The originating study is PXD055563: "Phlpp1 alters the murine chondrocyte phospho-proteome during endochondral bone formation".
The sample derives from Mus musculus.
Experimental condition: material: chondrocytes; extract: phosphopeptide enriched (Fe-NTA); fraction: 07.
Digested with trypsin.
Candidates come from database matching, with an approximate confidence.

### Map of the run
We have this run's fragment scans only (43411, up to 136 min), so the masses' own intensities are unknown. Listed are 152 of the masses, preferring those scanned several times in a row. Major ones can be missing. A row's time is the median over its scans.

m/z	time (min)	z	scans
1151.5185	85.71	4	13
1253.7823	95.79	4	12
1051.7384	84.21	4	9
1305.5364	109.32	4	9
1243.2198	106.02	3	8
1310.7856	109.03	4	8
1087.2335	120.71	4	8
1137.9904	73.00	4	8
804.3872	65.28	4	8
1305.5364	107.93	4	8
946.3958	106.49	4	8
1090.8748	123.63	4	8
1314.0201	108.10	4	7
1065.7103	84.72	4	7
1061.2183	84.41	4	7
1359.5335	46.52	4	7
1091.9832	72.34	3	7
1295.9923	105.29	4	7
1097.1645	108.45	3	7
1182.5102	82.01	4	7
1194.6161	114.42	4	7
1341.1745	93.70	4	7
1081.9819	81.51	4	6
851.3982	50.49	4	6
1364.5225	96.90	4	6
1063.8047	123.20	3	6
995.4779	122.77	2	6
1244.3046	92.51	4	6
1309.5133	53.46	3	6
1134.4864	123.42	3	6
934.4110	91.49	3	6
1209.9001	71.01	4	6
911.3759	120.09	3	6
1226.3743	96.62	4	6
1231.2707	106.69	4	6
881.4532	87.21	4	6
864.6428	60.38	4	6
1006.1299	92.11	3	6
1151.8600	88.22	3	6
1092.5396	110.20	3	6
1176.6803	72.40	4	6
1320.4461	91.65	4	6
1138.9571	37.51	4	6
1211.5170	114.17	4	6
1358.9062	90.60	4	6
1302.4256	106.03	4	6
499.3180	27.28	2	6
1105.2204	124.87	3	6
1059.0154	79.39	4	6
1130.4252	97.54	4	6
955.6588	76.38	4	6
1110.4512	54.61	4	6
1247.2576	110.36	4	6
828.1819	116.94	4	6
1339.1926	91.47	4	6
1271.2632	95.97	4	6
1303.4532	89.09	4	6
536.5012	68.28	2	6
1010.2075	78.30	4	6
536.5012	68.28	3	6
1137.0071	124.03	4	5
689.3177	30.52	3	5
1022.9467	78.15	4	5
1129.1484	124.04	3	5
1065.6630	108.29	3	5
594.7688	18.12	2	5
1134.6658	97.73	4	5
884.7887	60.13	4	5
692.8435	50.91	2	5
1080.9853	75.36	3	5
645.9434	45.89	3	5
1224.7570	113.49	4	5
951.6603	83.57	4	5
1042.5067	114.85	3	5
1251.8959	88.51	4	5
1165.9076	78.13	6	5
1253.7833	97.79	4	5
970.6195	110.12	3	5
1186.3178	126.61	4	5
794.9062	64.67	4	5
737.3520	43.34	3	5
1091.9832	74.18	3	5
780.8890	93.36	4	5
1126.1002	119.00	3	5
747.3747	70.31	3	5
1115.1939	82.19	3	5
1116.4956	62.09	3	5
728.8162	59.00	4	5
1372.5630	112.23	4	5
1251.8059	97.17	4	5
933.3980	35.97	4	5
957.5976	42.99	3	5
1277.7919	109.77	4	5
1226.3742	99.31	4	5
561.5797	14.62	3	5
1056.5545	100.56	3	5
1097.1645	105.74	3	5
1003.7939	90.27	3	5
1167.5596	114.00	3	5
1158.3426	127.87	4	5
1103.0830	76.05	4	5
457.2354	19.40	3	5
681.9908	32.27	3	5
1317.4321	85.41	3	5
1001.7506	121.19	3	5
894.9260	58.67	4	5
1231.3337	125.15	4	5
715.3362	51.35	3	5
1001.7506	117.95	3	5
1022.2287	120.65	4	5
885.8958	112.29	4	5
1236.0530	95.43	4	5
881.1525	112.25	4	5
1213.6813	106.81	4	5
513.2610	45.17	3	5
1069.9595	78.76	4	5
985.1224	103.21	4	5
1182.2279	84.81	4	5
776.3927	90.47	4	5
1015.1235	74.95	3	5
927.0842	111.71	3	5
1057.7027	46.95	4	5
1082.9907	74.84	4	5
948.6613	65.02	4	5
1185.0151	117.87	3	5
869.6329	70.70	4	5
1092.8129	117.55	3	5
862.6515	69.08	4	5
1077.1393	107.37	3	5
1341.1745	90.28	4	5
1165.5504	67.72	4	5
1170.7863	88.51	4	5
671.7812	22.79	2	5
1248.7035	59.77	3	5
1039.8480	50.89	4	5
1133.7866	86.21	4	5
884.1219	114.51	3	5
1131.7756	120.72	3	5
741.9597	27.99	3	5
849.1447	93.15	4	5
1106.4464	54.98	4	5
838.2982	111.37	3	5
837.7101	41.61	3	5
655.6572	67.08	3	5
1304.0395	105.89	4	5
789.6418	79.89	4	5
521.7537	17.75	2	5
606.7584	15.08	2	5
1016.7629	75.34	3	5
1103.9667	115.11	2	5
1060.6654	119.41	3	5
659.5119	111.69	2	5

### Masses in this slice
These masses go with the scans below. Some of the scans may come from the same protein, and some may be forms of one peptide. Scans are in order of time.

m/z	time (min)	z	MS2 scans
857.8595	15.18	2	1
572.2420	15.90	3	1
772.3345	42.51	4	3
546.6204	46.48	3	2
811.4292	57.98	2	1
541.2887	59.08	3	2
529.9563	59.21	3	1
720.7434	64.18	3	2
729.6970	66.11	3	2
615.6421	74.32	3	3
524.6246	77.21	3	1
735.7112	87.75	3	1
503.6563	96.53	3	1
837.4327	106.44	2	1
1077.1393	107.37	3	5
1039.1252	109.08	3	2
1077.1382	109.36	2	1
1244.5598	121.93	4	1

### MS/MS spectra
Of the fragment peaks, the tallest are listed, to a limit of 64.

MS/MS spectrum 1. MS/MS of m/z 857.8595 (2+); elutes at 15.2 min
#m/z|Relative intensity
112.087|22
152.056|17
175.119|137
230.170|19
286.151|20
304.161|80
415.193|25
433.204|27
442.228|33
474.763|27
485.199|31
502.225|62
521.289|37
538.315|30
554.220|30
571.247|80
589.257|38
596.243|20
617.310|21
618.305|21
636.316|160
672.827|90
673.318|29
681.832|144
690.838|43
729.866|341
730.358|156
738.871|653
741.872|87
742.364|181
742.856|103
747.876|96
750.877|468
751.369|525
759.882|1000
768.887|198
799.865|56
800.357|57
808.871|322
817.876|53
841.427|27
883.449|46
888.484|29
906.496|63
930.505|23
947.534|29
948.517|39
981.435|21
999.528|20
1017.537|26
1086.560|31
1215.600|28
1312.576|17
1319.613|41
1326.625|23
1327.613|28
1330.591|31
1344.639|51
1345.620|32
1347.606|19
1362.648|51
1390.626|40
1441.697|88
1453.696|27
Annotated peaks: 112.087: imm R-NH3 | 175.119: y1 | 286.151: y2-H2O | 304.161: y2 | 415.193: y3-H2O | 433.204: y3 | 474.763: b5++ | 502.225: y4-H3PO4 | 521.289: b2 | 618.305: b3-H2O | 636.316: b3 | 808.871: precursor-H3PO4++ | 930.505: b5-H2O | 948.517: b5 | 981.435: y7-H3PO4 | 1017.537: b6-H3PO4
Best hit: [+304.2071]-SEDRRS[+79.9663]S[+79.9663]EER (0.99)

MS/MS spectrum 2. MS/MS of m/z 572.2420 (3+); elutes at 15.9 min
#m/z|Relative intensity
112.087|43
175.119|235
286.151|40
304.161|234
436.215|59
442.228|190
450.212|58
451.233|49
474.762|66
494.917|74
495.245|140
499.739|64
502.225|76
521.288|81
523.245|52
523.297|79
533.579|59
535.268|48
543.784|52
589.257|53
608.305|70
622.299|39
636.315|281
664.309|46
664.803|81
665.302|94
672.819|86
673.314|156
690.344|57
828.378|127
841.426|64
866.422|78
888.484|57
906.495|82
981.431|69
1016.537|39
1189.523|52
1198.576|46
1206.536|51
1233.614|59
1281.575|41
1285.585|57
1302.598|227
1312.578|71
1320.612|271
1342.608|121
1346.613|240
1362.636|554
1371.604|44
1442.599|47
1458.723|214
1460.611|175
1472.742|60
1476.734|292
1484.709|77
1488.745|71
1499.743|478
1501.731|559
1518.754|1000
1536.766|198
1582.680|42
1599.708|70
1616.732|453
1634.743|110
The same neutral mass as scan 1, in a different charge state. Recurring here: scan 1's b2, b3, b5++, y1 and y2.
Annotated peaks: 112.087: imm R-NH3 | 175.119: y1 | 286.151: y2-H2O | 304.161: y2 | 474.762: b5++ | 502.225: y4-H3PO4 | 521.288: b2 | 636.315: b3 | 981.431: y7-H3PO4
Best hit: [+304.2071]-SEDRRS[+79.9663]S[+79.9663]EER (0.90)

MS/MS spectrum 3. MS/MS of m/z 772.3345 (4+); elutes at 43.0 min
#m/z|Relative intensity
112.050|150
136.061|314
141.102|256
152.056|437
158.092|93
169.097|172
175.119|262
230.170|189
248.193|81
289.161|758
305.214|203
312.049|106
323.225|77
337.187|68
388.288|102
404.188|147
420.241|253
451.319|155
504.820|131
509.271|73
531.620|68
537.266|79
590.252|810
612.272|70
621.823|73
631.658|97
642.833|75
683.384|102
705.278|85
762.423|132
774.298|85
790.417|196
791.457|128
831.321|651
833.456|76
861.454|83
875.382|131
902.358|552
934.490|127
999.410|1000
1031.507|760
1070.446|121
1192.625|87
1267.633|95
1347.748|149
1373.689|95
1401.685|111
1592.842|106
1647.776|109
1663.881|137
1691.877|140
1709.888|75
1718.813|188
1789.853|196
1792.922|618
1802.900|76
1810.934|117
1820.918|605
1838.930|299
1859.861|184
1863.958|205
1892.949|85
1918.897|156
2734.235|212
Annotated peaks: 141.102: int(PA-CO) | 158.092: y1-NH3 | 169.097: int(PA) | 175.119: y1 | 289.161: y3 | 305.214: whole tag | 337.187: int(PPAA) | 404.188: y4 | 420.241: b1 | 537.266: int(PPAAAE) | 590.252: y6 | 642.833: b9-H3PO4++ | 705.278: y7 | 774.298: y8-H3PO4 | 831.321: y9-H3PO4 | 902.358: y10-H3PO4 | 999.410: y11-H3PO4 | 1031.507: b7-H3PO4 | 1070.446: y12-H3PO4 | 1647.776: b12 | 1691.877: b14-H3PO4 | 1718.813: b13 | 1789.853: b14 | 1820.918: b15-H3PO4 | 1859.861: y20-H3PO4 | 1918.897: b15
Best hit: [+304.2071]-DGAERES[+79.9663]PRPPAAAEAPAGS[+79.9663]DGEDGGR (0.99)

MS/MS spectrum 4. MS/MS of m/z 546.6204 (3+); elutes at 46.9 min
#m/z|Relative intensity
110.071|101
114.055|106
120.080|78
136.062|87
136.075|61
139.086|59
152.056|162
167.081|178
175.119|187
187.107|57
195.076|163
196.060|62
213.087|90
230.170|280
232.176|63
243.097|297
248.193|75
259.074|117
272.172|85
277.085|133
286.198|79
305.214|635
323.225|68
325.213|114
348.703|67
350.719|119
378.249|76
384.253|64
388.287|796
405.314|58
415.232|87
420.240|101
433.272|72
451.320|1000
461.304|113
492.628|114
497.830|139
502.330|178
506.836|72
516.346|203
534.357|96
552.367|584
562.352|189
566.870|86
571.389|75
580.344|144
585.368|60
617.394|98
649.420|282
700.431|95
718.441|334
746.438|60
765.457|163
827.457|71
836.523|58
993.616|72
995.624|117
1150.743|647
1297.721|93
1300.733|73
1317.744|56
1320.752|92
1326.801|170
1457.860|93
Annotated peaks: 114.055: b1 | 243.097: b2 | 305.214: whole tag | 325.213: y3++ | 451.320: y1 | 534.357: y2-H2O | 552.367: y2 | 649.420: y3 | 718.441: y4-H3PO4 | 1150.743: y5-H3PO4
Best hit: [+42.0106]-AEM[+15.9949]K[+304.2071]S[+79.9663]PTK[+304.2071] (0.99)

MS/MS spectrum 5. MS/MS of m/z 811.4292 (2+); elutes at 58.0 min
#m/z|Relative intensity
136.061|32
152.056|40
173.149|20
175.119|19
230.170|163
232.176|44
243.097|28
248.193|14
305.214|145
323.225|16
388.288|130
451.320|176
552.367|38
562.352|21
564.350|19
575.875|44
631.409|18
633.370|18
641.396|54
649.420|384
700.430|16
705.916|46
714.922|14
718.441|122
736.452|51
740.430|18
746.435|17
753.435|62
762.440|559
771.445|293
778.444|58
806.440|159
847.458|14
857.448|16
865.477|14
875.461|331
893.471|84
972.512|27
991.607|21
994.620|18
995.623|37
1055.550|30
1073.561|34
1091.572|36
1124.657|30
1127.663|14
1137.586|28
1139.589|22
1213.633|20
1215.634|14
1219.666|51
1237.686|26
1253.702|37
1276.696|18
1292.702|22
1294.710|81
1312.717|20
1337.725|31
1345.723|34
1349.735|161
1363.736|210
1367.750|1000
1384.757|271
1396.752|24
Compared with scan 4, this peptide measures about 16.00 Da lighter. Recurring here: that scan's b2, y1, y2 and y3.
Annotated peaks: 243.097: b2 | 305.214: whole tag | 451.320: y1 | 552.367: y2 | 575.875: y5-H3PO4++ | 631.409: y3-H2O | 641.396: y6-H3PO4++ | 649.420: y3 | 705.916: y7-H3PO4++ | 718.441: y4-H3PO4 | 762.440: precursor-H3PO4++ | 778.444: a4 | 806.440: b4 | 875.461: b5-H3PO4 | 972.512: b6-H3PO4 | 1073.561: b7-H3PO4
Best hit: [+42.0106]-AEMK[+304.2071]S[+79.9663]PTK[+304.2071] (0.99)

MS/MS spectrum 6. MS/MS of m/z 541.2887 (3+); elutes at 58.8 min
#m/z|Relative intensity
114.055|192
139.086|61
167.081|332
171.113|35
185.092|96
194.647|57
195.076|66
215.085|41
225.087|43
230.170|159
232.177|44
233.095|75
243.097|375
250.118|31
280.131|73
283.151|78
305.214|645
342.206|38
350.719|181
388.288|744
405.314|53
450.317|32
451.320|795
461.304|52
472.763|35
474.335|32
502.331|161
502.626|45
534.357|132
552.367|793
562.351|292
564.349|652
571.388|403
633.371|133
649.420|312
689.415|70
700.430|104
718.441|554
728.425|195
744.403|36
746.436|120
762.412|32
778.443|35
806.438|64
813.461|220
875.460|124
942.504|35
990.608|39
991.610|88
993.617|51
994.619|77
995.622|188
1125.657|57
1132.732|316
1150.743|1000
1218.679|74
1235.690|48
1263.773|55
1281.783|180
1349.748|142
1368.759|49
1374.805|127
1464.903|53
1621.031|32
Same neutral mass as scan 5, in a different charge state. The peaks in common include scan 5's b2, b4, y1, y2 and y3.
Annotated peaks: 114.055: b1 | 225.087: b2-H2O | 243.097: b2 | 305.214: whole tag | 451.320: y1 | 534.357: y2-H2O | 552.367: y2 | 649.420: y3 | 718.441: y4-H3PO4 | 778.443: a4 | 806.438: b4 | 875.460: b5-H3PO4 | 1150.743: y5-H3PO4 | 1281.783: y6-H3PO4
Best hit: [+42.0106]-AEMK[+304.2071]S[+79.9663]PTK[+304.2071] (0.99)

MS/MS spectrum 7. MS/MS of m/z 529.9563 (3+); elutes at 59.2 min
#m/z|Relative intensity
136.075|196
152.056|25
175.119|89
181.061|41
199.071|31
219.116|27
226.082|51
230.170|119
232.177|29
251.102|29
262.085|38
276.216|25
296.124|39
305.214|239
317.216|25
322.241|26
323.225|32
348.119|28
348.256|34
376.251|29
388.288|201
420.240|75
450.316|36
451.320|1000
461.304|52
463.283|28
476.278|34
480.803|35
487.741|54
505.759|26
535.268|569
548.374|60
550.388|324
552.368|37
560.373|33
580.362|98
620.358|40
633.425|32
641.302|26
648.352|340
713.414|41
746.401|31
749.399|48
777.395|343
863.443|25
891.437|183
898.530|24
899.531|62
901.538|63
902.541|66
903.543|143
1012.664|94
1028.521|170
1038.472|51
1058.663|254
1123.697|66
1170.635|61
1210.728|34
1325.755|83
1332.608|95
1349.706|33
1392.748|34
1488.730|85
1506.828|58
Annotated peaks: 262.085: int(NM[+15.9949]) | 305.214: whole tag | 420.240: b1 | 451.320: y1 | 535.268: b2 | 550.388: y2 | 620.358: a3 | 633.425: y3-CH4SO | 648.352: b3 | 749.399: a4 | 777.395: b4 | 863.443: a5 | 891.437: b5 | 1038.472: b6
Best hit: [+304.2071]-DDIENM[+15.9949]VK[+304.2071] (0.99)

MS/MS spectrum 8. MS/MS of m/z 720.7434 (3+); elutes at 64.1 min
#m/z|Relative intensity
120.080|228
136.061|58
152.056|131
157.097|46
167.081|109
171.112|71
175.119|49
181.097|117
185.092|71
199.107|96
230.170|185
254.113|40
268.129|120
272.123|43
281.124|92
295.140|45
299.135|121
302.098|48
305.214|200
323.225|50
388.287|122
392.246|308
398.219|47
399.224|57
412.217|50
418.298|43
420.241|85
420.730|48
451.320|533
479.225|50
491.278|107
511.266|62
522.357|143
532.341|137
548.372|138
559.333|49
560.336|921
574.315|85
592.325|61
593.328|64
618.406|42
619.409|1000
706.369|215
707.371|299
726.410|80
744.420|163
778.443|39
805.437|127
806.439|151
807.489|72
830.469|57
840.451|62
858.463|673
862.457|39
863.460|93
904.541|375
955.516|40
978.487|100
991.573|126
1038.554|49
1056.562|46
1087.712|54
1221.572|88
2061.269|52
Annotated peaks: 157.097: int(PS-CO) | 167.081: int(PS-H2O) | 171.112: int(PT-CO) | 181.097: int(PT-H2O) | 185.092: int(PS) | 199.107: int(PT) | 254.113: int(SPS-H2O) | 272.123: int(SPS) | 281.124: int(PSN-H2O) | 299.135: int(PSN) | 305.214: whole tag | 392.246: b1 | 399.224: int(PTLS) | 451.320: y1 | 522.357: y2 | 532.341: a3 | 560.336: b3 | 619.409: y3 | 726.410: b5-H2O | 744.420: b5 | 807.489: y5 | 830.469: a6 | 840.451: b6-H2O | 858.463: b6 | 904.541: y6 | 955.516: b7 | 991.573: y7 | 1038.554: b8-H2O | 1056.562: b8
Best hit: [+304.2071]-SPAPSNPTLSPSTPAK[+304.2071] (0.99)

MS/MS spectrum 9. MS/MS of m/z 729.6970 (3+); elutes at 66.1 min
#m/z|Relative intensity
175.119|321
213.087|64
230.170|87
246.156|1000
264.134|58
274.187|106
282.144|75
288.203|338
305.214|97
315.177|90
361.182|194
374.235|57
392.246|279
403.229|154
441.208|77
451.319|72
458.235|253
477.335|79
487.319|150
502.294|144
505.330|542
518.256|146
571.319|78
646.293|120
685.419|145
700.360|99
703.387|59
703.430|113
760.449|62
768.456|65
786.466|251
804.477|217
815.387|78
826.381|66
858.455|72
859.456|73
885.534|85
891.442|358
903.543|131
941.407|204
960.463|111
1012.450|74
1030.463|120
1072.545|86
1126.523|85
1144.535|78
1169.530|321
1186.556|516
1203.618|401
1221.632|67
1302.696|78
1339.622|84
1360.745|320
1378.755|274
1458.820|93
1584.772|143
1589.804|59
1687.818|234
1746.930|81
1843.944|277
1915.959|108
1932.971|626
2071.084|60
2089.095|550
Annotated peaks: 175.119: y1 | 246.156: y2 | 305.214: whole tag | 361.182: y3 | 392.246: b1 | 477.335: a2 | 487.319: b2-H2O | 505.330: b2 | 646.293: int(PNYRN[+0.9840]) | 685.419: b4-H2O | 703.430: b4 | 786.466: b5-H2O | 804.477: b5 | 885.534: b6-H2O | 891.442: y7 | 903.543: b6 | 960.463: y8-H3PO4 | 1186.556: y10-H3PO4 | 1584.772: y14-H3PO4 | 1843.944: b14-H3PO4
Best hit: [+304.2071]-SLPTTVPES[+79.9663]PNYRN[+0.9840]AR (0.80) / something unlisted (0.20)

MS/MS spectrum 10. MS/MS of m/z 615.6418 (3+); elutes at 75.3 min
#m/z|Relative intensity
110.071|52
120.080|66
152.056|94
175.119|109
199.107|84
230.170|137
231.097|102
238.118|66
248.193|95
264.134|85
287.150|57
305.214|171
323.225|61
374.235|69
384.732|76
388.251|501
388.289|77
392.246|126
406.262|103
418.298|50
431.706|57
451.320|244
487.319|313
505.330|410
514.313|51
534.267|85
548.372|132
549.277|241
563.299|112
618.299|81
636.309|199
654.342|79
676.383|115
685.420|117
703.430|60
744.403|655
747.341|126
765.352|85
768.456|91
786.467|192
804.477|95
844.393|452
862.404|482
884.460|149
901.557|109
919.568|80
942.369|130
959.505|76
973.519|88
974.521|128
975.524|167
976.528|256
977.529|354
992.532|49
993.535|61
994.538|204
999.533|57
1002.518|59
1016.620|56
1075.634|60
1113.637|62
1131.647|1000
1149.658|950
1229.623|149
Annotated peaks: 175.119: y1 | 305.214: whole tag | 392.246: b1 | 431.706: y7++ | 487.319: b2-H2O | 505.330: b2 | 549.277: y4 | 618.299: y5-H2O | 636.309: y5 | 685.420: b4-H2O | 703.430: b4 | 747.341: y6-H2O | 765.352: y6 | 786.467: b5-H3PO4 | 844.393: y7-H2O | 862.404: y7
Best hit: [+304.2071]-SLPTT[+79.9663]VPESPNYR (0.85) / [+304.2071]-SLPTTVPES[+79.9663]PNYR (0.05) / [+304.2071]-SLPT[+79.9663]TVPESPNYR (0.05)
The peaks do not settle the modification site.

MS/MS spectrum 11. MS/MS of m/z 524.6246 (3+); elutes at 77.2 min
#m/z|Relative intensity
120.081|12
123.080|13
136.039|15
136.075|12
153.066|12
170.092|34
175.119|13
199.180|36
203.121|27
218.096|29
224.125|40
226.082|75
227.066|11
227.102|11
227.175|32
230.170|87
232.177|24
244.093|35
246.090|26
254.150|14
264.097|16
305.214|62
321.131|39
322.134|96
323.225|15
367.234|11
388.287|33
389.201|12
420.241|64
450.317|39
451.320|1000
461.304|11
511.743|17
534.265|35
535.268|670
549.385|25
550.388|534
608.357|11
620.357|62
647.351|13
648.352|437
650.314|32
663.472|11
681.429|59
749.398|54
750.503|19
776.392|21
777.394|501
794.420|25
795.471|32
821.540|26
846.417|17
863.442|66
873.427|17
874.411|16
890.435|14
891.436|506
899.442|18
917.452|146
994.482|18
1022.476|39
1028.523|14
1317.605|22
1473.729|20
Compared with scan 7, this peptide measures about 16.00 Da lighter. Shared peaks include scan 7's b1, b2, b3, b4, b5, y1 and y2. Moved by the same mass: that scan's b6 to 1022.476.
Annotated peaks: 218.096: int(NM-CO) | 226.082: int(EN-H2O) | 244.093: int(EN) | 246.090: int(NM) | 305.214: whole tag | 420.241: b1 | 451.320: y1 | 535.268: b2 | 550.388: y2 | 620.357: a3 | 648.352: b3 | 681.429: y3 | 749.398: a4 | 777.394: b4 | 795.471: y4 | 863.442: a5 | 873.427: b5-H2O | 874.411: b5-NH3 | 891.436: b5 | 994.482: a6 | 1022.476: b6
Best hit: [+304.2071]-DDIENMVK[+304.2071] (0.99)

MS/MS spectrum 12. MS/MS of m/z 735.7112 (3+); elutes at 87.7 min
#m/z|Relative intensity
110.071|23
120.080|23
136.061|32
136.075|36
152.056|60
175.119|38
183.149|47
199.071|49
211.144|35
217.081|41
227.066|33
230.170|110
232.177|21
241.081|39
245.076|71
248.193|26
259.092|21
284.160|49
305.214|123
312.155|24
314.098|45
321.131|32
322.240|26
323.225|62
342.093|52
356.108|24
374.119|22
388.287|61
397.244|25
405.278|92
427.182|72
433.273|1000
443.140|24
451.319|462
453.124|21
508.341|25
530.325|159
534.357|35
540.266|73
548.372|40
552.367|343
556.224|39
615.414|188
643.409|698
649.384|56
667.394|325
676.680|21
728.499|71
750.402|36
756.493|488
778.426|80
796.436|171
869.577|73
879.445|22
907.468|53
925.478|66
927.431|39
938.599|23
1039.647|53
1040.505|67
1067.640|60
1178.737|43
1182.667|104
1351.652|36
Annotated peaks: 183.149: int(PL-CO) | 199.071: int(DT-H2O) | 211.144: int(PL) | 217.081: int(DT) | 227.066: int(ED-H2O) | 241.081: int(EE-H2O) | 245.076: int(ED) | 259.092: int(EE) | 305.214: whole tag | 356.108: int(EDE-H2O) | 374.119: int(EDE) | 405.278: a1 | 433.273: b1 | 451.319: y1 | 530.325: b2 | 534.357: y2-H2O | 552.367: y2 | 615.414: a3 | 643.409: b3 | 649.384: y3-H2O | 667.394: y3 | 728.499: a4 | 756.493: b4 | 778.426: y4-H2O | 796.436: y4 | 869.577: b5 | 907.468: y5-H2O | 925.478: y5 | 938.599: b6-H3PO4 | 1040.505: y6 | 1067.640: b7-H3PO4 | 1182.667: b8-H3PO4 | 1351.652: y9-H3PO4
Best hit: [+304.2071]-QPLLLS[+79.9663]EDEEDTK[+304.2071] (0.99)

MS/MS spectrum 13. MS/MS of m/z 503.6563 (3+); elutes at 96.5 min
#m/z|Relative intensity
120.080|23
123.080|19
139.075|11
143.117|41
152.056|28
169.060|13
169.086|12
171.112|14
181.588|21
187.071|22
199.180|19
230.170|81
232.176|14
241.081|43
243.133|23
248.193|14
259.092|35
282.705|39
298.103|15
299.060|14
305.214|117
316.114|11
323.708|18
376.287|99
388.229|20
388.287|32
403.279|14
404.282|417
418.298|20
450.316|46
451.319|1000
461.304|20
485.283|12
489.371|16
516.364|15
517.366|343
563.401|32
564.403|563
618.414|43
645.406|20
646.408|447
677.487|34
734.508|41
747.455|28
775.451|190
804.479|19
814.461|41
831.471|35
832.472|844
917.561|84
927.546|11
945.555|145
Annotated peaks: 143.117: int(GL-CO) | 169.060: int(EG-H2O) | 171.112: int(GL) | 187.071: int(EG) | 241.081: int(EE-H2O) | 243.133: int(LE) | 259.092: int(EE) | 282.705: y2++ | 298.103: int(EEG-H2O) | 305.214: whole tag | 316.114: int(EEG) | 376.287: a1 | 404.282: b1 | 451.319: y1 | 489.371: a2 | 517.366: b2 | 564.403: y2 | 618.414: a3 | 646.408: b3 | 677.487: y3 | 734.508: y4 | 747.455: a4 | 775.451: b4 | 804.479: a5 | 814.461: b5-H2O | 832.472: b5 | 917.561: a6 | 927.546: b6-H2O | 945.555: b6
Best hit: [+304.2071]-VLEEGLLK[+304.2071] (0.99)

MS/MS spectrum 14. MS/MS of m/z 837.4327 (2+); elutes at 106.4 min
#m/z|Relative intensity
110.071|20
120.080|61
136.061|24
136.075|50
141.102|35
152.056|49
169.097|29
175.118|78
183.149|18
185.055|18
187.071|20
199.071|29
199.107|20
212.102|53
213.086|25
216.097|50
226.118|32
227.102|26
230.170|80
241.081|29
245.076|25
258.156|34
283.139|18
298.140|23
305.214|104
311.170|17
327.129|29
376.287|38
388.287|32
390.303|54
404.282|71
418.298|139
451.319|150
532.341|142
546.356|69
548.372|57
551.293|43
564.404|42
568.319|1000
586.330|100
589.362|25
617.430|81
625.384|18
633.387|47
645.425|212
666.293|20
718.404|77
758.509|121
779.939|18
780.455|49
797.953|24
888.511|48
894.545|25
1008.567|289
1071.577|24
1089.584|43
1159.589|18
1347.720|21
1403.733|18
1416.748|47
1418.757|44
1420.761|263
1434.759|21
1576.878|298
Annotated peaks: 120.080: imm F | 175.118: y1 | 258.156: y2-H3PO4 | 305.214: whole tag | 311.170: int(PNV) | 327.129: int(DPN) | 390.303: a1 | 418.298: b1 | 546.356: b2 | 568.319: y5-H3PO4 | 633.387: b3 | 666.293: y5 | 780.455: b4 | 1008.567: b6
Best hit: [+304.2071]-LQSFLDPNVT[+79.9663]R (0.99)

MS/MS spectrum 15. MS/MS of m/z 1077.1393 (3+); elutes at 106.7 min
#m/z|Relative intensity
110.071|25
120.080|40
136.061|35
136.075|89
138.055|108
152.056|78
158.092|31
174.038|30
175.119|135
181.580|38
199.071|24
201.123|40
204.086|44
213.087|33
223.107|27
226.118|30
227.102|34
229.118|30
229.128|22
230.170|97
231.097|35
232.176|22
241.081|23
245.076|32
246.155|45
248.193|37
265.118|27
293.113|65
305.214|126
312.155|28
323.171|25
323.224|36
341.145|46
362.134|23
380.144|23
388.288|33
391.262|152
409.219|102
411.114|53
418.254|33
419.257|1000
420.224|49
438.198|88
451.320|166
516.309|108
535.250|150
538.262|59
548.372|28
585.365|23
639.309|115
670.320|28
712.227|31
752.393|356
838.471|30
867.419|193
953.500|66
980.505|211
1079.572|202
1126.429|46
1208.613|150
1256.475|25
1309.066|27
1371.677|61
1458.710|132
Annotated peaks: 136.075: imm Y | 158.092: y1-NH3 | 175.119: y1 | 201.123: int(EV-CO) | 213.087: int(TE-H2O) | 226.118: int(PQ) | 229.118: int(EV) | 229.128: y2-NH3 | 231.097: int(TE) | 245.076: int(DE) | 246.155: y2 | 265.118: int(YE-CO) | 293.113: int(YE) | 305.214: whole tag | 323.171: int(PPQ) | 341.145: int(PQD) | 362.134: int(ESY-H2O) | 380.144: int(ESY) | 391.262: a1 | 409.219: y3 | 419.257: b1 | 420.224: int(PPPQ) | 438.198: int(PPQD) | 516.309: b2 | 535.250: int(PPPQD) | 538.262: y4 | 585.365: a3 | 639.309: y5 | 752.393: y6 | 838.471: b5 | 867.419: y7 | 953.500: b6 | 980.505: y8 | 1079.572: y9 | 1208.613: y10 | 1371.677: y11 | 1458.710: y12
Best hit: [+304.2071]-NPPPQDYES[+79.9663]DDESYEVLDLTEYAR (0.50) / [+304.2071]-NPPPQDY[+79.9663]ESDDESYEVLDLTEYAR (0.45)
The peaks do not settle the modification site.

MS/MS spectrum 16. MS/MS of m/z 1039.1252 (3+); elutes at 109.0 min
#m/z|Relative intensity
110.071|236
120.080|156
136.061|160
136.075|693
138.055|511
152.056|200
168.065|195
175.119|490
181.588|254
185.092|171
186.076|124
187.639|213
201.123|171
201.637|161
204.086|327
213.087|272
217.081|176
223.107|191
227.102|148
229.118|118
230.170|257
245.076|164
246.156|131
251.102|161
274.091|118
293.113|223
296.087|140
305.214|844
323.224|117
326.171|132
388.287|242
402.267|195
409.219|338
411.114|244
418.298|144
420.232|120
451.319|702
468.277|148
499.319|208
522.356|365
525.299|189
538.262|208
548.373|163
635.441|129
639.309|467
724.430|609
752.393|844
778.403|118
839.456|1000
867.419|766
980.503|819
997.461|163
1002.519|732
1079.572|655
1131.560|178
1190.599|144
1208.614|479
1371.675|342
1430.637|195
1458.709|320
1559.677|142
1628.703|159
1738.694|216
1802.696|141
Annotated peaks: 136.075: imm Y | 175.119: y1 | 201.123: int(EV-CO) | 217.081: int(ES) | 223.107: int(SY-CO) | 229.118: int(EV) | 245.076: int(DE) | 246.156: y2 | 251.102: int(SY) | 293.113: int(YE) | 305.214: whole tag | 402.267: b1 | 409.219: y3 | 499.319: b2 | 538.262: y4 | 639.309: y5 | 724.430: b4 | 752.393: y6 | 839.456: b5 | 867.419: y7 | 980.503: y8 | 1002.519: b6 | 1079.572: y9 | 1131.560: b7 | 1190.599: y10-H2O | 1208.614: y10 | 1371.675: y11 | 1430.637: b10-H3PO4 | 1458.709: y12 | 1559.677: b11-H3PO4
Best hit: [+304.2071]-PPPQDYES[+79.9663]DDESYEVLDLTEYAR (0.99)

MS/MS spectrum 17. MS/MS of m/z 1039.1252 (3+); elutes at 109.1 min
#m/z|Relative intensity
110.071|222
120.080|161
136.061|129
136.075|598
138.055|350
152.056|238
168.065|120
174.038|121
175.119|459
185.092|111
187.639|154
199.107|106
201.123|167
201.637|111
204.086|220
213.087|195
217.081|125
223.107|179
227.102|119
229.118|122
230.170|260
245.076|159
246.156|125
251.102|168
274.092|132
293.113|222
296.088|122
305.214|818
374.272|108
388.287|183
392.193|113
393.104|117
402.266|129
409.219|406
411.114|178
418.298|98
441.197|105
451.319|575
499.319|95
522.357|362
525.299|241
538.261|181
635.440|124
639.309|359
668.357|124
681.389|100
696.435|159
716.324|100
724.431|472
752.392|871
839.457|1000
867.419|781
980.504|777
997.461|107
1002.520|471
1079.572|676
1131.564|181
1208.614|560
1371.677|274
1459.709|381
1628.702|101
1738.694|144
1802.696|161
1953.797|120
Same precursor as scan 16 and at about the same time. Recurring here: scan 16's y4, y5, y6, y7, y8, y9, y10 and y11.
Annotated peaks: 136.075: imm Y | 175.119: y1 | 201.123: int(EV-CO) | 217.081: int(ES) | 223.107: int(SY-CO) | 229.118: int(EV) | 245.076: int(DE) | 246.156: y2 | 251.102: int(SY) | 293.113: int(YE) | 305.214: whole tag | 374.272: a1 | 392.193: y3-NH3 | 402.266: b1 | 409.219: y3 | 499.319: b2 | 538.261: y4 | 639.309: y5 | 696.435: a4 | 724.431: b4 | 752.392: y6 | 839.457: b5 | 867.419: y7 | 980.504: y8 | 1002.520: b6 | 1079.572: y9 | 1131.564: b7 | 1208.614: y10 | 1371.677: y11
Best hit: [+304.2071]-PPPQDYES[+79.9663]DDESYEVLDLTEYAR (0.75) / [+304.2071]-PPPQDYESDDES[+79.9663]YEVLDLTEYAR (0.25)
The peaks do not settle the modification site.

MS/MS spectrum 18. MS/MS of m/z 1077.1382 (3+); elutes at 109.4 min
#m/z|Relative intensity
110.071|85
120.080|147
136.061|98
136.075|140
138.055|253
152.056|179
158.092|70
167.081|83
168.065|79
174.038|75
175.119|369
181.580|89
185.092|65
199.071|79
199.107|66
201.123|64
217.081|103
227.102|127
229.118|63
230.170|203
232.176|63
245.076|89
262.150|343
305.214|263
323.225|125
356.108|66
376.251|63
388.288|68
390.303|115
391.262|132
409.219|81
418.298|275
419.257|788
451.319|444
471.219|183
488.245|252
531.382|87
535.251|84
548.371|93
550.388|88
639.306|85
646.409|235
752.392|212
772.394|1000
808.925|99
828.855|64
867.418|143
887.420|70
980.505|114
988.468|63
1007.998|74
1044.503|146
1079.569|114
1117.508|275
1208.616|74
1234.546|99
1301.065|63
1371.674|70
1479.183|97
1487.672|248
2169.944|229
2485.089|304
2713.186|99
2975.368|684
Compared with scan 16, the neutral mass is about 114.04 Da heavier. Recurring here: scan 16's y3, y5, y6, y7, y8, y9, y10 and y11.
Annotated peaks: 136.075: imm Y | 158.092: y1-NH3 | 175.119: y1 | 305.214: whole tag | 391.262: a1 | 409.219: y3 | 419.257: b1 | 535.251: int(PPPQD) | 639.306: y5 | 752.392: y6 | 867.418: y7 | 980.505: y8 | 1079.569: y9 | 1208.616: y10 | 1371.674: y11
Best hit: [+304.2071]-NPPPQDY[+79.9663]ESDDESYEVLDLTEYAR (0.70) / [+304.2071]-NPPPQDYES[+79.9663]DDESYEVLDLTEYAR (0.10) / [+304.2071]-NPPPQDYESDDES[+79.9663]YEVLDLTEYAR (0.10)
The peaks do not settle the modification site.

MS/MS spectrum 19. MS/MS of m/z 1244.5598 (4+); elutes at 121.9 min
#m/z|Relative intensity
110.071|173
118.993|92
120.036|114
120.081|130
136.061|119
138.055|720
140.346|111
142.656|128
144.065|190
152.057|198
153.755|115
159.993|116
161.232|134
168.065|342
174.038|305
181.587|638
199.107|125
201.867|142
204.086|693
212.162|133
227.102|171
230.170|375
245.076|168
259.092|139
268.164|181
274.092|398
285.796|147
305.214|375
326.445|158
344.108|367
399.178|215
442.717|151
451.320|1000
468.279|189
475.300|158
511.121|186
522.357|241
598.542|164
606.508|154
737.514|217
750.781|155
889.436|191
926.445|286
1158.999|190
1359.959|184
Annotated peaks: nothing assigned
Best hit: unidentified

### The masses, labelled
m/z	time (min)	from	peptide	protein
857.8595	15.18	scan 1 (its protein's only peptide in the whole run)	[+304.2071]-SEDRRS[+79.9663]S[+79.9663]EER	Luc7l2 (rests on one peptide)
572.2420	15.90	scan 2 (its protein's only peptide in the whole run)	[+304.2071]-SEDRRS[+79.9663]S[+79.9663]EER	Luc7l2 (rests on one peptide)
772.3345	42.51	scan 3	[+304.2071]-DGAERES[+79.9663]PRPPAAAEAPAGS[+79.9663]DGEDGGR	Larp1
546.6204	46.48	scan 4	[+42.0106]-AEM[+15.9949]K[+304.2071]S[+79.9663]PTK[+304.2071]	Mybbp1a
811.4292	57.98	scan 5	[+42.0106]-AEMK[+304.2071]S[+79.9663]PTK[+304.2071]	Mybbp1a
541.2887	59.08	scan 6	[+42.0106]-AEMK[+304.2071]S[+79.9663]PTK[+304.2071]	Mybbp1a
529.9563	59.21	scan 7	[+304.2071]-DDIENM[+15.9949]VK[+304.2071]	Hspa9
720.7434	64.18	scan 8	[+304.2071]-SPAPSNPTLSPSTPAK[+304.2071]	Mybbp1a
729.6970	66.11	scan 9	[+304.2071]-SLPTTVPES[+79.9663]PNYRN[+0.9840]AR (uncertain)	Larp1, if the peptide is right
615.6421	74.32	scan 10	[+304.2071]-SLPTT[+79.9663]VPESPNYR (site uncertain)	Larp1
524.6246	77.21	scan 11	[+304.2071]-DDIENMVK[+304.2071]	Hspa9
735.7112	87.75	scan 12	[+304.2071]-QPLLLS[+79.9663]EDEEDTK[+304.2071]	Eif3c
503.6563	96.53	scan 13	[+304.2071]-VLEEGLLK[+304.2071]	Mybbp1a
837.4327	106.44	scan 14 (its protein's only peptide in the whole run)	[+304.2071]-LQSFLDPNVT[+79.9663]R	Fmnl3 (rests on one peptide)
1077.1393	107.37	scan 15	[+304.2071]-NPPPQDYES[+79.9663]DDESYEVLDLTEYAR (site uncertain)	Fundc1
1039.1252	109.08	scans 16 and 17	[+304.2071]-PPPQDYES[+79.9663]DDESYEVLDLTEYAR	Fundc1
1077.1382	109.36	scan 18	[+304.2071]-NPPPQDY[+79.9663]ESDDESYEVLDLTEYAR (site uncertain)	Fundc1
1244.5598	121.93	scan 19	not assigned	-

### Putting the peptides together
- Scans 3 and 10: 2 peptides of La-related protein 1 (Larp1, Q6ZQ58). These scans cover residues 62-88 and 743-755 of its 1072 residues. Scan 9 may belong here too.
- Scans 4, 5, 6, 8 and 13: 3 peptides of Myb-binding protein 1A (Mybbp1a, Q7TPV4). These scans cover residues 2-9, 286-293 and 1244-1259 of its 1344 residues.
- Scans 15, 16, 17 and 18: 2 peptides of FUN14 domain-containing protein 1 (Fundc1, Q9DB70). These scans cover residues 5-28 of its 155 residues.